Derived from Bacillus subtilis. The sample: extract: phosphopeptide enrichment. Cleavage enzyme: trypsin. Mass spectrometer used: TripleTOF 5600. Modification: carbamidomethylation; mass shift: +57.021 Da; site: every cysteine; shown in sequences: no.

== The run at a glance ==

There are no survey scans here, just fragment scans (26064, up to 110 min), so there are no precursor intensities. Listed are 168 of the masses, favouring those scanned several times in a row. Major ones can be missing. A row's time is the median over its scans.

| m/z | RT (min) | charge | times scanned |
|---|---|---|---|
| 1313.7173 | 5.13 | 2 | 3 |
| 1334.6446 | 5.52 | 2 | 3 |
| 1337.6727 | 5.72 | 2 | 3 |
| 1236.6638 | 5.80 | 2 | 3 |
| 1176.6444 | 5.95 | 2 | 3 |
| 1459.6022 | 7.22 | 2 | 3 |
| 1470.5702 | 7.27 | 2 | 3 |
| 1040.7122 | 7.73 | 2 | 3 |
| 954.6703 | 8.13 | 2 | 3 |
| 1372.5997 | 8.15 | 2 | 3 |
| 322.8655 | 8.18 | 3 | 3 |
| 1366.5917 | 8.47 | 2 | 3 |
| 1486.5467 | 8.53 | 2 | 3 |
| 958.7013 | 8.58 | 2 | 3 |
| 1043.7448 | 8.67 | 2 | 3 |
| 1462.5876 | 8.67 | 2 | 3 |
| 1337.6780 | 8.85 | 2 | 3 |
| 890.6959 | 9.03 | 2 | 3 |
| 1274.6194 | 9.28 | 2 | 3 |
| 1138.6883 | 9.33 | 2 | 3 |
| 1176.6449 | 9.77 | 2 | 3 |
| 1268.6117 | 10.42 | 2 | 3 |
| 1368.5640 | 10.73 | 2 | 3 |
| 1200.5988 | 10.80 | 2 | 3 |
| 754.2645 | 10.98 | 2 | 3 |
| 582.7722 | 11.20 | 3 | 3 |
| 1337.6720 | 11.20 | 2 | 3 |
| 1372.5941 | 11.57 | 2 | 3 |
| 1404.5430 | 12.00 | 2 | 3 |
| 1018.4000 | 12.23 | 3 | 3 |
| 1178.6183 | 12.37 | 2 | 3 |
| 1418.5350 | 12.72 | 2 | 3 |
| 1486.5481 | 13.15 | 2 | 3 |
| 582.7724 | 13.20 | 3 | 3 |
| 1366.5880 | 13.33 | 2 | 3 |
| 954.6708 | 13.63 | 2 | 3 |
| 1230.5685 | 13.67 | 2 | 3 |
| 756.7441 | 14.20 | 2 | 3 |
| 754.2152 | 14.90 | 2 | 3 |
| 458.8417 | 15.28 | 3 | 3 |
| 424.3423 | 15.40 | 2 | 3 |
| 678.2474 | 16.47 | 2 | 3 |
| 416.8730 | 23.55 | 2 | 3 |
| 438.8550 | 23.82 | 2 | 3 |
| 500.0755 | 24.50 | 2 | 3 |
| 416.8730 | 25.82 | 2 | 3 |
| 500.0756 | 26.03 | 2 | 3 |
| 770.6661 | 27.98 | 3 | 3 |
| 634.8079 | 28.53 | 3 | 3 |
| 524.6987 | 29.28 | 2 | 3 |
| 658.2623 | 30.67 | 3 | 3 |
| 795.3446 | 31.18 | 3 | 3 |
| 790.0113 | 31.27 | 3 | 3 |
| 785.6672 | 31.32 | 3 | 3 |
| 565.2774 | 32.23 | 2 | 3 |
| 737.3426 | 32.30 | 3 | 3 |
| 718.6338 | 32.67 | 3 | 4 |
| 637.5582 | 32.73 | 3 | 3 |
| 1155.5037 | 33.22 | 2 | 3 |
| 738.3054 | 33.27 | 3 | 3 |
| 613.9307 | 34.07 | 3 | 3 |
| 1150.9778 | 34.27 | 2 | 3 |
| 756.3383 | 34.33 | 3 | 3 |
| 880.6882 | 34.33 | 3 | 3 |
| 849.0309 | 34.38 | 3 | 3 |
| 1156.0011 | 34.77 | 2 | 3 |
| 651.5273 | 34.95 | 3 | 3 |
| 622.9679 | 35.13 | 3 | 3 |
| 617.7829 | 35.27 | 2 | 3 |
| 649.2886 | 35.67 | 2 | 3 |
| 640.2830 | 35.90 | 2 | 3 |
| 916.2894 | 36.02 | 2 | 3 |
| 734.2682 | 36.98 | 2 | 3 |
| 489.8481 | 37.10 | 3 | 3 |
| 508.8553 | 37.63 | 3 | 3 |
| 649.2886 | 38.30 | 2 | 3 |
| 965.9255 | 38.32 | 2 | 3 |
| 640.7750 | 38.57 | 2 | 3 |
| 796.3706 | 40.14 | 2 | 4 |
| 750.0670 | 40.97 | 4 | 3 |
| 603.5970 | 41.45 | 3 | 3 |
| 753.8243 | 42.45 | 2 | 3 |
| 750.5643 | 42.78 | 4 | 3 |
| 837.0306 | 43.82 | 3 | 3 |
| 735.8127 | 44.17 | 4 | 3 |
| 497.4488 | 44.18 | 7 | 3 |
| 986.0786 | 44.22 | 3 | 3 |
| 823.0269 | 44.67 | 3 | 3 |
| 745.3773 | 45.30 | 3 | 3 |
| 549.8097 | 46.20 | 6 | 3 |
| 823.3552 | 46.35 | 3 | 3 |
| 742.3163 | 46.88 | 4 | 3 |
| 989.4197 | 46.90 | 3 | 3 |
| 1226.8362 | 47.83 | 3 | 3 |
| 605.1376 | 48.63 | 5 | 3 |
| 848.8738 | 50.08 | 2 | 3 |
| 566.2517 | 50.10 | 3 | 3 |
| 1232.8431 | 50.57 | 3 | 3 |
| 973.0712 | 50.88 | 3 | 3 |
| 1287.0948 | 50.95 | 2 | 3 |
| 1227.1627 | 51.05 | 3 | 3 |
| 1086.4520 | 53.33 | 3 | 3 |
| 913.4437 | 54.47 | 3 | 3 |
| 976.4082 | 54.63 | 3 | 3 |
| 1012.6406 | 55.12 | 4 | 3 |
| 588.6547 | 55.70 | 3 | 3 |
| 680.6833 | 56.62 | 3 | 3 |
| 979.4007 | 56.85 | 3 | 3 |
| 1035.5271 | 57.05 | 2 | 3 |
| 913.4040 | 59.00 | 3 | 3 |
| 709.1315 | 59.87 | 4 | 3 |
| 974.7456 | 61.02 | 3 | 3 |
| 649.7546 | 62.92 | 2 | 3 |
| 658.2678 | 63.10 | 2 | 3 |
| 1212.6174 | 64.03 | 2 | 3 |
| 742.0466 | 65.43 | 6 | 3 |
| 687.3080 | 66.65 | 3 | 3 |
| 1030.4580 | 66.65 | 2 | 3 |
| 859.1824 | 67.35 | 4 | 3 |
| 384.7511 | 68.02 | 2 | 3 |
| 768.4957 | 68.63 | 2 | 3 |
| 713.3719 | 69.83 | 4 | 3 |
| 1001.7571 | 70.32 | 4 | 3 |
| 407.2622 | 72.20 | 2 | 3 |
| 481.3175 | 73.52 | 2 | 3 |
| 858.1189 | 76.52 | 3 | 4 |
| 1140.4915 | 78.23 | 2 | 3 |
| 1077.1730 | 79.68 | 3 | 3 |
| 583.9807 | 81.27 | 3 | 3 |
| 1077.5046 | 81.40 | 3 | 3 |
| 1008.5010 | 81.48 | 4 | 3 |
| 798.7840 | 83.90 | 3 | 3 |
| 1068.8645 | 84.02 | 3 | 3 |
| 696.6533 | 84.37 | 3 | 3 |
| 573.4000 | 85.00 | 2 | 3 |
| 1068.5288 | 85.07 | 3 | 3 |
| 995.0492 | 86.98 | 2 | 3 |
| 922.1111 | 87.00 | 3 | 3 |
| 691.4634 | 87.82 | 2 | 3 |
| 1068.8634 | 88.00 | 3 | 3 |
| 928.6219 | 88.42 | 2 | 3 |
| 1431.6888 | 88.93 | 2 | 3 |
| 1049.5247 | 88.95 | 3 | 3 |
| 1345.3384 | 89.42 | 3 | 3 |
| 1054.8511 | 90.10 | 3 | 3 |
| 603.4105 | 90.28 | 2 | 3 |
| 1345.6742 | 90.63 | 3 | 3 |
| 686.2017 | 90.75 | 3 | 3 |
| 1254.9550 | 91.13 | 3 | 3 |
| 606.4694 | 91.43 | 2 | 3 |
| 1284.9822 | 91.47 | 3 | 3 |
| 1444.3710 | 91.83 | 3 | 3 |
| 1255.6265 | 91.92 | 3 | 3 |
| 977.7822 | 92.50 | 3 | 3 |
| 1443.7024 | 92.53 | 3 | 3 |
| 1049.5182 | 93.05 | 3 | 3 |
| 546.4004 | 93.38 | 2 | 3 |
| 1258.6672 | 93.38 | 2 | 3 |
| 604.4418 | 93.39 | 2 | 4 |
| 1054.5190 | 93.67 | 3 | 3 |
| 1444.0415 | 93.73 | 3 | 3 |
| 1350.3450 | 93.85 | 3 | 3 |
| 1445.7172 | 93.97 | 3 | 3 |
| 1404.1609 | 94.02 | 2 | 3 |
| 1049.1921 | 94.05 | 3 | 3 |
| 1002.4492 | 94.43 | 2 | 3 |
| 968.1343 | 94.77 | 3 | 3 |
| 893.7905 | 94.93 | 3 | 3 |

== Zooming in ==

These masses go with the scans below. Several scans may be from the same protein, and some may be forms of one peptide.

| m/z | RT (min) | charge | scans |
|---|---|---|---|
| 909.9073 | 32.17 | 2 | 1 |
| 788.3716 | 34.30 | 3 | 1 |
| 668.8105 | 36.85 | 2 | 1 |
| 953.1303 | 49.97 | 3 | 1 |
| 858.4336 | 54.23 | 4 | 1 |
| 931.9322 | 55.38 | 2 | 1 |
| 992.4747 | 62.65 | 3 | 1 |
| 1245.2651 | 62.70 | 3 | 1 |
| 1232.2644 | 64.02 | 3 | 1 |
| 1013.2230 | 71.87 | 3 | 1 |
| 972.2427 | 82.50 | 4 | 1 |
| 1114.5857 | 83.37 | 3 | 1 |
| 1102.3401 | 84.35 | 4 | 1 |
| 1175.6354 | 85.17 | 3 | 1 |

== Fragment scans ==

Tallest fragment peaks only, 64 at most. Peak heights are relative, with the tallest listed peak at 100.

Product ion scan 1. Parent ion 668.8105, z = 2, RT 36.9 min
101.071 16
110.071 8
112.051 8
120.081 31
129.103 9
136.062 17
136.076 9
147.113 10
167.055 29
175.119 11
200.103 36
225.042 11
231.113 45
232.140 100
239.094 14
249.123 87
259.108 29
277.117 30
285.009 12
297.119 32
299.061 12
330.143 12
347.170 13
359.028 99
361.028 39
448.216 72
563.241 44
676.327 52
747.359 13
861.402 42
Call: EFAQNAIDTDGR
Posterior probability: 99%
Alternative assignments: nothing close
Annotated peaks:
101.071 16 Imm-Q
110.071 8 ?
112.051 8 ?
120.081 31 Imm-F
129.103 9 ?
136.062 17 ?
136.076 9 ?
147.113 10 ?
167.055 29 ?
175.119 11 y1
200.103 36 int AQ
225.042 11 ?
231.113 45 ?
232.140 100 y2
239.094 14 ?
249.123 87 a2
259.108 29 b2-H2O
277.117 30 b2
285.009 12 ?
297.119 32 ?
299.061 12 ?
330.143 12 b3-H2O
347.170 13 y3
359.028 99 ?
361.028 39 ?
448.216 72 y4
563.241 44 y5
676.327 52 y6
747.359 13 y7
861.402 42 y8

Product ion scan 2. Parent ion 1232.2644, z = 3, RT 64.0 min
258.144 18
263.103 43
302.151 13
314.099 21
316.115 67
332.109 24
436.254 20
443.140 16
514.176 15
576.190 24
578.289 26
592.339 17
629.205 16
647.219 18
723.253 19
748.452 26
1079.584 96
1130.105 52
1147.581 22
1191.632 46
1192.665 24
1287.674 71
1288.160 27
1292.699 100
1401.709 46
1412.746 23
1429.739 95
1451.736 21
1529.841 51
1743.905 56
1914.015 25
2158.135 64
Call: FDSEDEAVDIANETPFGLSGAVHTSNLERGVAFAK at M+1
Posterior probability: 65%
Alternative assignments: FDSEDEAVDIAN[Deamidated]ETPFGLSGAVHTSNLERGVAFAK, 25%
The 1 Da shift has two readings: isotope or deamidation.
Annotated peaks for the first candidate:
258.144 18 int GLS
263.103 43 b2
302.151 13 int PFG
314.099 21 int DSE-H2O
316.115 67 int DEA
332.109 24 int DSE
436.254 20 y4
443.140 16 ?
514.176 15 ?
576.190 24 b5-H2O
578.289 26 ?
592.339 17 y6
629.205 16 ?
647.219 18 ?
723.253 19 b6
748.452 26 y7
1079.584 96 y21++
1130.105 52 y22++
1147.581 22 ?
1191.632 46 y11
1192.665 24 ?
1287.674 71 ?
1288.160 27 ?
1292.699 100 y12
1401.709 46 ?
1412.746 23 y13-NH3
1429.739 95 y13
1451.736 21 ?
1529.841 51 ?
1743.905 56 y17
1914.015 25 y19
2158.135 64 y21

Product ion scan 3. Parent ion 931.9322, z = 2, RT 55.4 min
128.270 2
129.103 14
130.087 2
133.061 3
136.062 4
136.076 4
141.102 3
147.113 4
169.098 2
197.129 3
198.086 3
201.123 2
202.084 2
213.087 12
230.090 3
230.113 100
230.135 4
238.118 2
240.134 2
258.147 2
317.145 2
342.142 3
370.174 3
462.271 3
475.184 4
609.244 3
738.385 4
Call: unidentified

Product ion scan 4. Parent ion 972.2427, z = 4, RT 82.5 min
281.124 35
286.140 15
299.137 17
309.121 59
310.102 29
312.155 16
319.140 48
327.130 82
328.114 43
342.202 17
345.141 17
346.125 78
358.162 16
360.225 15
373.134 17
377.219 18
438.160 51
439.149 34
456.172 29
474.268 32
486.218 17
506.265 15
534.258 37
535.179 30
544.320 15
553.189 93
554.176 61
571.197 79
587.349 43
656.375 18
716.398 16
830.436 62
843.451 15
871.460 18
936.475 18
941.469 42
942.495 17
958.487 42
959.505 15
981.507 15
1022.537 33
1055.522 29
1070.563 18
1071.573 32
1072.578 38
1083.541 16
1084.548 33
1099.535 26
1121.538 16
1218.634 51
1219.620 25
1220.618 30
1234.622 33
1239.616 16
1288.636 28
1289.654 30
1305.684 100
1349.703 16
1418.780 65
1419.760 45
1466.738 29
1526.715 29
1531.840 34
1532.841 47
Call: ENTEDIYAGIEYAKGSEEVQKLISFLQNELNVNK
Posterior probability: 90%
Alternative assignments: nothing close
Annotated peaks:
281.124 35 ?
286.140 15 ?
299.137 17 ?
309.121 59 ?
310.102 29 ?
312.155 16 ?
319.140 48 ?
327.130 82 b3-H2O
328.114 43 b3-NH3
342.202 17 ?
345.141 17 b3
346.125 78 int TED
358.162 16 int EDI
360.225 15 y3
373.134 17 ?
377.219 18 ?
438.160 51 ?
439.149 34 ?
456.172 29 b4-H2O
474.268 32 y4
486.218 17 int EEVQ
506.265 15 ?
534.258 37 ?
535.179 30 ?
544.320 15 ?
553.189 93 ?
554.176 61 ?
571.197 79 b5-H2O
587.349 43 y5
656.375 18 ?
716.398 16 y6
830.436 62 y7
843.451 15 ?
871.460 18 ?
936.475 18 ?
941.469 42 y8-NH3
942.495 17 ?
958.487 42 y8
959.505 15 ?
981.507 15 ?
1022.537 33 ?
1055.522 29 ?
1070.563 18 ?
1071.573 32 y9
1072.578 38 y9 13C
1083.541 16 ?
1084.548 33 ?
1099.535 26 ?
1121.538 16 ?
1218.634 51 y10
1219.620 25 ?
1220.618 30 ?
1234.622 33 ?
1239.616 16 ?
1288.636 28 y11-NH3
1289.654 30 ?
1305.684 100 y11
1349.703 16 ?
1418.780 65 y12
1419.760 45 ?
1466.738 29 ?
1526.715 29 ?
1531.840 34 y13
1532.841 47 y13 13C

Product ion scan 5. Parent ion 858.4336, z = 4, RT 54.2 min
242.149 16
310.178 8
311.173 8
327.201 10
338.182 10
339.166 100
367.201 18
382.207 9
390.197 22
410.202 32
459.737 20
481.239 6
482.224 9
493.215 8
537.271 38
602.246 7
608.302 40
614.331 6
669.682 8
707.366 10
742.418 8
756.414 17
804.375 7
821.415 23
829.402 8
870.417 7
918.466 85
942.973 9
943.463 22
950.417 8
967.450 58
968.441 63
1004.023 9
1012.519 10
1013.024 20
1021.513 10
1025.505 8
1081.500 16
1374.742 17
Call: GVAFAKRIETGMIHVNDTTINDEPNVAFGGEK
Posterior probability: 90%
Alternative assignments: nothing close
Annotated peaks:
242.149 16 ?
310.178 8 ?
311.173 8 int PNV
327.201 10 ?
338.182 10 ?
339.166 100 ?
367.201 18 ?
382.207 9 int PNVA
390.197 22 y4
410.202 32 ?
459.737 20 y9++
481.239 6 ?
482.224 9 ?
493.215 8 ?
537.271 38 y5
602.246 7 ?
608.302 40 y6
614.331 6 ?
669.682 8 ?
707.366 10 y7
742.418 8 ?
756.414 17 b14++
804.375 7 y8-NH3
821.415 23 y8
829.402 8 ?
870.417 7 ?
918.466 85 y9
942.973 9 ?
943.463 22 ?
950.417 8 ?
967.450 58 ?
968.441 63 ?
1004.023 9 ?
1012.519 10 b19-H2O++
1013.024 20 b19-NH3++
1021.513 10 b19++
1025.505 8 ?
1081.500 16 ?
1374.742 17 b13

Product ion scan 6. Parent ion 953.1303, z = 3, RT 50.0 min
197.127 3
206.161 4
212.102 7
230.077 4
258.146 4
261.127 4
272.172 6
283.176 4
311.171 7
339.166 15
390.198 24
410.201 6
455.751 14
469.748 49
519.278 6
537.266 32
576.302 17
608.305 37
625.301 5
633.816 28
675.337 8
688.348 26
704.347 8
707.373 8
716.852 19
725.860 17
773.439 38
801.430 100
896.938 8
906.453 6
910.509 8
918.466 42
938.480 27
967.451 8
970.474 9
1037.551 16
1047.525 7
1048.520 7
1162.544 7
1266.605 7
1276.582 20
Relative to scan 5, the neutral mass is about 573.34 Da lighter. Recurring here: that scan's y4, y5, y6, y7 and y9. Moved by the same mass, divided by the ion's charge: that scan's b14++ to 469.748 (b8++ here).
Call: RIETGMIHVNDTTINDEPNVAFGGEK
Posterior probability: 99%
Alternative assignments: nothing close
Annotated peaks:
197.127 3 ?
206.161 4 ?
212.102 7 int PN
230.077 4 int ND
258.146 4 y2-H2O
261.127 4 ?
272.172 6 ?
283.176 4 ?
311.171 7 int PNV
339.166 15 ?
390.198 24 y4
410.201 6 ?
455.751 14 ?
469.748 49 b8++
519.278 6 b9++
537.266 32 y5
576.302 17 b10++
608.305 37 y6
625.301 5 b11-NH3++
633.816 28 b11++
675.337 8 b12-H2O++
688.348 26 b6
704.347 8 ?
707.373 8 y7
716.852 19 ?
725.860 17 b13-H2O++
773.439 38 a7
801.430 100 b7
896.938 8 b16-H2O++
906.453 6 ?
910.509 8 ?
918.466 42 y9
938.480 27 b8
967.451 8 ?
970.474 9 b17++
1037.551 16 b9
1047.525 7 y10
1048.520 7 y10 13C
1162.544 7 y11
1266.605 7 ?
1276.582 20 y12

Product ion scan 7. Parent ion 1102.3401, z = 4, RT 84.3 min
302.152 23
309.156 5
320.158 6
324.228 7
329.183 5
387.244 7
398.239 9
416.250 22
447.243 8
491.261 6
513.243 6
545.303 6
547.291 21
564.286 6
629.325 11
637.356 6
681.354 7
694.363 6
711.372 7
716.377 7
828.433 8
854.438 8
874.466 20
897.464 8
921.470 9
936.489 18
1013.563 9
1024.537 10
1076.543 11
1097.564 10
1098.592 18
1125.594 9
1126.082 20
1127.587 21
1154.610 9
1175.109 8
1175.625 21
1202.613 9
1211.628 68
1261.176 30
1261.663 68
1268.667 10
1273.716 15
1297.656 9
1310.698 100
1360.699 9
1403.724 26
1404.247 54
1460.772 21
Call: GLTPQTSSKIFISSLYWHFLDVVWIFIFTGVYLMGLGGL
Posterior probability: 60%
Alternative assignments: nothing close
Annotated peaks:
302.152 23 int LMG
309.156 5 ?
320.158 6 int GVY
324.228 7 ?
329.183 5 ?
387.244 7 ?
398.239 9 ?
416.250 22 y5
447.243 8 ?
491.261 6 ?
513.243 6 int HFLD
545.303 6 ?
547.291 21 y6
564.286 6 ?
629.325 11 int PQTSSK
637.356 6 b12++
681.354 7 ?
694.363 6 ?
711.372 7 ?
716.377 7 ?
828.433 8 ?
854.438 8 ?
874.466 20 ?
897.464 8 ?
921.470 9 ?
936.489 18 ?
1013.563 9 b10
1024.537 10 ?
1076.543 11 ?
1097.564 10 b19++
1098.592 18 ?
1125.594 9 ?
1126.082 20 ?
1127.587 21 ?
1154.610 9 ?
1175.109 8 ?
1175.625 21 ?
1202.613 9 b21-H2O++
1211.628 68 b21++
1261.176 30 b22++
1261.663 68 ?
1268.667 10 ?
1273.716 15 b12
1297.656 9 ?
1310.698 100 b23++
1360.699 9 ?
1403.724 26 b24++
1404.247 54 ?
1460.772 21 ?

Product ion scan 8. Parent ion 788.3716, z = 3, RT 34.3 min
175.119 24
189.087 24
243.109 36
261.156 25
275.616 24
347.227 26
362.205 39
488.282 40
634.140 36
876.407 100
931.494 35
Call: TSLDKDETQNQNLSDADINNK
Posterior probability: 60%
Alternative assignments: nothing close
Annotated peaks:
175.119 24 ?
189.087 24 b2
243.109 36 int QN
261.156 25 y2
275.616 24 ?
347.227 26 ?
362.205 39 ?
488.282 40 y4
634.140 36 ?
876.407 100 y8
931.494 35 ?

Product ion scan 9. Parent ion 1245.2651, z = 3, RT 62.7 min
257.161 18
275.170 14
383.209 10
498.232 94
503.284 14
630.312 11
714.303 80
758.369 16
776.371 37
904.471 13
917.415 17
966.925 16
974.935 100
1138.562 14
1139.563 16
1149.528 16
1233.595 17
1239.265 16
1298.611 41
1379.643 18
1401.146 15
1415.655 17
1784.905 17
Call: RPEDTDMVIFRENTEDIYAGIEYAKGSEEVQK at M+1
Posterior probability: 90%
Alternative assignments: nothing close
Annotated peaks:
257.161 18 y2-H2O
275.170 14 y2
383.209 10 b3
498.232 94 b4
503.284 14 y4
630.312 11 ?
714.303 80 b6
758.369 16 y7-H2O
776.371 37 y7
904.471 13 y8
917.415 17 b15++
966.925 16 ?
974.935 100 b16++
1138.562 14 y10
1139.563 16 y10 13C
1149.528 16 ?
1233.595 17 b21++
1239.265 16 parent-NH3+++
1298.611 41 ?
1379.643 18 b23++
1401.146 15 ?
1415.655 17 ?
1784.905 17 y16

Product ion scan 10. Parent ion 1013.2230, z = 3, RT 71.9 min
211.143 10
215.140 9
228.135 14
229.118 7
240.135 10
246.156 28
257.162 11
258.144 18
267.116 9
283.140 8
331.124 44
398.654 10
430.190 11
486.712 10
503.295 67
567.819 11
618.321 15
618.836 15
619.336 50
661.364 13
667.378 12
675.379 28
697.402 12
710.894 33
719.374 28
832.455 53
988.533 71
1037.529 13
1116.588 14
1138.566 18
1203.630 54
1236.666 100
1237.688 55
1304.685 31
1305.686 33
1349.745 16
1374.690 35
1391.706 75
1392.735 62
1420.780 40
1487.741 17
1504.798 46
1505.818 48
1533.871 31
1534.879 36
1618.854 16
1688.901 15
Call: SNEVPRVLNGLGIAIISTSQGVLTDKEAR
Posterior probability: 99%
Alternative assignments: nothing close
Annotated peaks:
211.143 10 ?
215.140 9 int LT
228.135 14 int LN
229.118 7 int EV
240.135 10 int KE-H2O
246.156 28 y2
257.162 11 ?
258.144 18 int KE
267.116 9 ?
283.140 8 ?
331.124 44 b3
398.654 10 ?
430.190 11 b4
486.712 10 ?
503.295 67 y4
567.819 11 ?
618.321 15 y5
618.836 15 b12++
619.336 50 ?
661.364 13 ?
667.378 12 ?
675.379 28 b13++
697.402 12 ?
710.894 33 b14++
719.374 28 y6
832.455 53 y7
988.533 71 y9
1037.529 13 ?
1116.588 14 y10
1138.566 18 ?
1203.630 54 y11
1236.666 100 b12
1237.688 55 ?
1304.685 31 y12
1305.686 33 y12 13C
1349.745 16 b13
1374.690 35 y13-NH3
1391.706 75 y13
1392.735 62 ?
1420.780 40 b14
1487.741 17 y14-NH3
1504.798 46 y14
1505.818 48 ?
1533.871 31 b15
1534.879 36 b15 13C
1618.854 16 ?
1688.901 15 y16

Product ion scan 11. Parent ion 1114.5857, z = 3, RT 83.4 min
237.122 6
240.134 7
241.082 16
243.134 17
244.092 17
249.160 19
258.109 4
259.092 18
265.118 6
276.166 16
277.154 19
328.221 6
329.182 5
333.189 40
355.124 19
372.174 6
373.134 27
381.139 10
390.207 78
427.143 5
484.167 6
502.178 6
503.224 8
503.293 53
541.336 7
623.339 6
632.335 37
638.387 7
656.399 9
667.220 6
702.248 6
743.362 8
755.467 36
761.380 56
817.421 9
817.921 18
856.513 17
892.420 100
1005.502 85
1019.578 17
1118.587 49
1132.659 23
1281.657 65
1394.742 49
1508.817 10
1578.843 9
Call: TILEKAVTYIEENEEAIIYLIMEELGGTR at M+1
Posterior probability: 50%
Alternative assignments: TILEKAVTYIEENEEAIIYLIMEEIGGTR at M+1, 50%
These differ only by I and L, which have the same mass.
Annotated peaks for the first candidate:
237.122 6 int TY-CO
240.134 7 ?
241.082 16 int EE-H2O
243.134 17 int LE
244.092 17 int EN
249.160 19 int YI-CO
258.109 4 ?
259.092 18 int EE
265.118 6 int TY
276.166 16 y2
277.154 19 int YI
328.221 6 b3
329.182 5 int EKA
333.189 40 y3
355.124 19 int EEN-H2O
372.174 6 int IEE
373.134 27 int EEN
381.139 10 ?
390.207 78 y4
427.143 5 ?
484.167 6 ?
502.178 6 int EENE
503.224 8 ?
503.293 53 y5
541.336 7 ?
623.339 6 ?
632.335 37 y6
638.387 7 b6-H2O
656.399 9 b6
667.220 6 ?
702.248 6 ?
743.362 8 y7-H2O
755.467 36 b7
761.380 56 y7
817.421 9 b14++
817.921 18 b14++ 13C
856.513 17 b8
892.420 100 y8
1005.502 85 y9
1019.578 17 b9
1118.587 49 y10
1132.659 23 b10
1281.657 65 y11
1394.742 49 y12
1508.817 10 ?
1578.843 9 y14

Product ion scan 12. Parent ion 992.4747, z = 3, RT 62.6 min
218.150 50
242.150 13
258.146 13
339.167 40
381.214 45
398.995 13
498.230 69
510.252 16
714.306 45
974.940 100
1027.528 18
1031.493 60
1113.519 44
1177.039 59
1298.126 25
Call: RPEDTDMVIFRENTEDIYAGIEYAK
Posterior probability: 90%
Alternative assignments: nothing close
Annotated peaks:
218.150 50 y2
242.150 13 int AGI
258.146 13 ?
339.167 40 ?
381.214 45 y3
398.995 13 ?
498.230 69 b4
510.252 16 y4
714.306 45 b6
974.940 100 b16++
1027.528 18 ?
1031.493 60 b17++
1113.519 44 ?
1177.039 59 b20++
1298.126 25 ?

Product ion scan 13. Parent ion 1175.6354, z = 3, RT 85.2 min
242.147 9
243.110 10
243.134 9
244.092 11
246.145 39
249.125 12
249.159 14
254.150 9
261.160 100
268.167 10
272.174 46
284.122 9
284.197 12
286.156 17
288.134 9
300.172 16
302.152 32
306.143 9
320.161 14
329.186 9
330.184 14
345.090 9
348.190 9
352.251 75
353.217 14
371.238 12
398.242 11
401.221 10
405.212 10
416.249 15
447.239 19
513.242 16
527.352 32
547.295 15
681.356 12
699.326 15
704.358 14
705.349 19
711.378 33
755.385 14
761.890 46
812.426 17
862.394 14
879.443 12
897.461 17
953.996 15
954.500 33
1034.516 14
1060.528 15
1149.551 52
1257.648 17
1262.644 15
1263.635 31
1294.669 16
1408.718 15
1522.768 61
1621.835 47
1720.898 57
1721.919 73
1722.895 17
Call: IFISSLYWHFLDVVWIFIFTGVYLM[Oxidation]GLGGL at M+2
Posterior probability: 85%
Alternative assignments: nothing close
Annotated peaks:
242.147 9 ?
243.110 10 ?
243.134 9 ?
244.092 11 ?
246.145 39 y3
249.125 12 ?
249.159 14 ?
254.150 9 ?
261.160 100 b2
268.167 10 ?
272.174 46 ?
284.122 9 ?
284.197 12 ?
286.156 17 ?
288.134 9 int FTG-H2O
300.172 16 ?
302.152 32 ?
306.143 9 int FTG
320.161 14 int GVY
329.186 9 ?
330.184 14 ?
345.090 9 ?
348.190 9 int FIS
352.251 75 ?
353.217 14 ?
371.238 12 ?
398.242 11 ?
401.221 10 ?
405.212 10 int FTGV
416.249 15 y5
447.239 19 int WIF
513.242 16 int HFLD
527.352 32 ?
547.295 15 ?
681.356 12 ?
699.326 15 ?
704.358 14 ?
705.349 19 ?
711.378 33 ?
755.385 14 ?
761.890 46 b12++
812.426 17 ?
862.394 14 ?
879.443 12 ?
897.461 17 ?
953.996 15 b15++
954.500 33 b15++ 13C
1034.516 14 ?
1060.528 15 ?
1149.551 52 ?
1257.648 17 ?
1262.644 15 ?
1263.635 31 ?
1294.669 16 b10
1408.718 15 ?
1522.768 61 b12
1621.835 47 b13
1720.898 57 b14
1721.919 73 ?
1722.895 17 ?

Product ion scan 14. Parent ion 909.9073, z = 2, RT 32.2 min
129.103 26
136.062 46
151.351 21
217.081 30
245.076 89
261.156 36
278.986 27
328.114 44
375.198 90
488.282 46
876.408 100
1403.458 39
Call: DETQNQNLSDADINNK
Posterior probability: 90%
Alternative assignments: nothing close
Annotated peaks:
129.103 26 y1-H2O
136.062 46 ?
151.351 21 ?
217.081 30 a2
245.076 89 b2
261.156 36 y2
278.986 27 ?
328.114 44 b3-H2O
375.198 90 y3
488.282 46 y4
876.408 100 y8
1403.458 39 ?

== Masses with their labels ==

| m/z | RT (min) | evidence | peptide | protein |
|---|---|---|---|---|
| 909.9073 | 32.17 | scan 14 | DETQNQNLSDADINNK | fliF |
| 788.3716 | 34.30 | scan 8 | TSLDKDETQNQNLSDADINNK (uncertain) | fliF, if the peptide is right |
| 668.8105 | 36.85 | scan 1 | EFAQNAIDTDGR | narG |
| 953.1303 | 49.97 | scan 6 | RIETGMIHVNDTTINDEPNVAFGGEK | yfmT |
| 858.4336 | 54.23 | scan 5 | GVAFAKRIETGMIHVNDTTINDEPNVAFGGEK | yfmT |
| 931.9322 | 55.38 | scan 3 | unknown | - |
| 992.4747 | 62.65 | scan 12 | RPEDTDMVIFRENTEDIYAGIEYAK | icd |
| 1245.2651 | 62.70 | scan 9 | RPEDTDMVIFRENTEDIYAGIEYAKGSEEVQK at M+1 | icd |
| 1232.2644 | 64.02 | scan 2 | FDSEDEAVDIANETPFGLSGAVHTSNLERGVAFAK at M+1 (uncertain) | yfmT |
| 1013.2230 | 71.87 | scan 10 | SNEVPRVLNGLGIAIISTSQGVLTDKEAR | rpsH |
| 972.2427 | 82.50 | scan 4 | ENTEDIYAGIEYAKGSEEVQKLISFLQNELNVNK | icd |
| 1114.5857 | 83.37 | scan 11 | TILEKAVTYIEENEEAIIYLIMEELGGTR at M+1 (I or L uncertain) | yfmT |
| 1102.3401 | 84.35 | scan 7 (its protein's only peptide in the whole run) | GLTPQTSSKIFISSLYWHFLDVVWIFIFTGVYLMGLGGL (uncertain) | qoxC, if the peptide is right (rests on one peptide) |
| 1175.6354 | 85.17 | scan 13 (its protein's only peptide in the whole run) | IFISSLYWHFLDVVWIFIFTGVYLM[Oxidation]GLGGL at M+2 | qoxC (rests on one peptide) |

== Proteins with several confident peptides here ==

- Scans 2, 5, 6 and 11: 4 peptides of Benzaldehyde dehydrogenase YfmT (yfmT, O06478). These scans cover residues 71-99 and 392-452 of its 485 residues.
- Scans 4, 9 and 12: 3 peptides of Isocitrate dehydrogenase [NADP] (icd, P39126). These scans cover residues 134-178 of its 423 residues.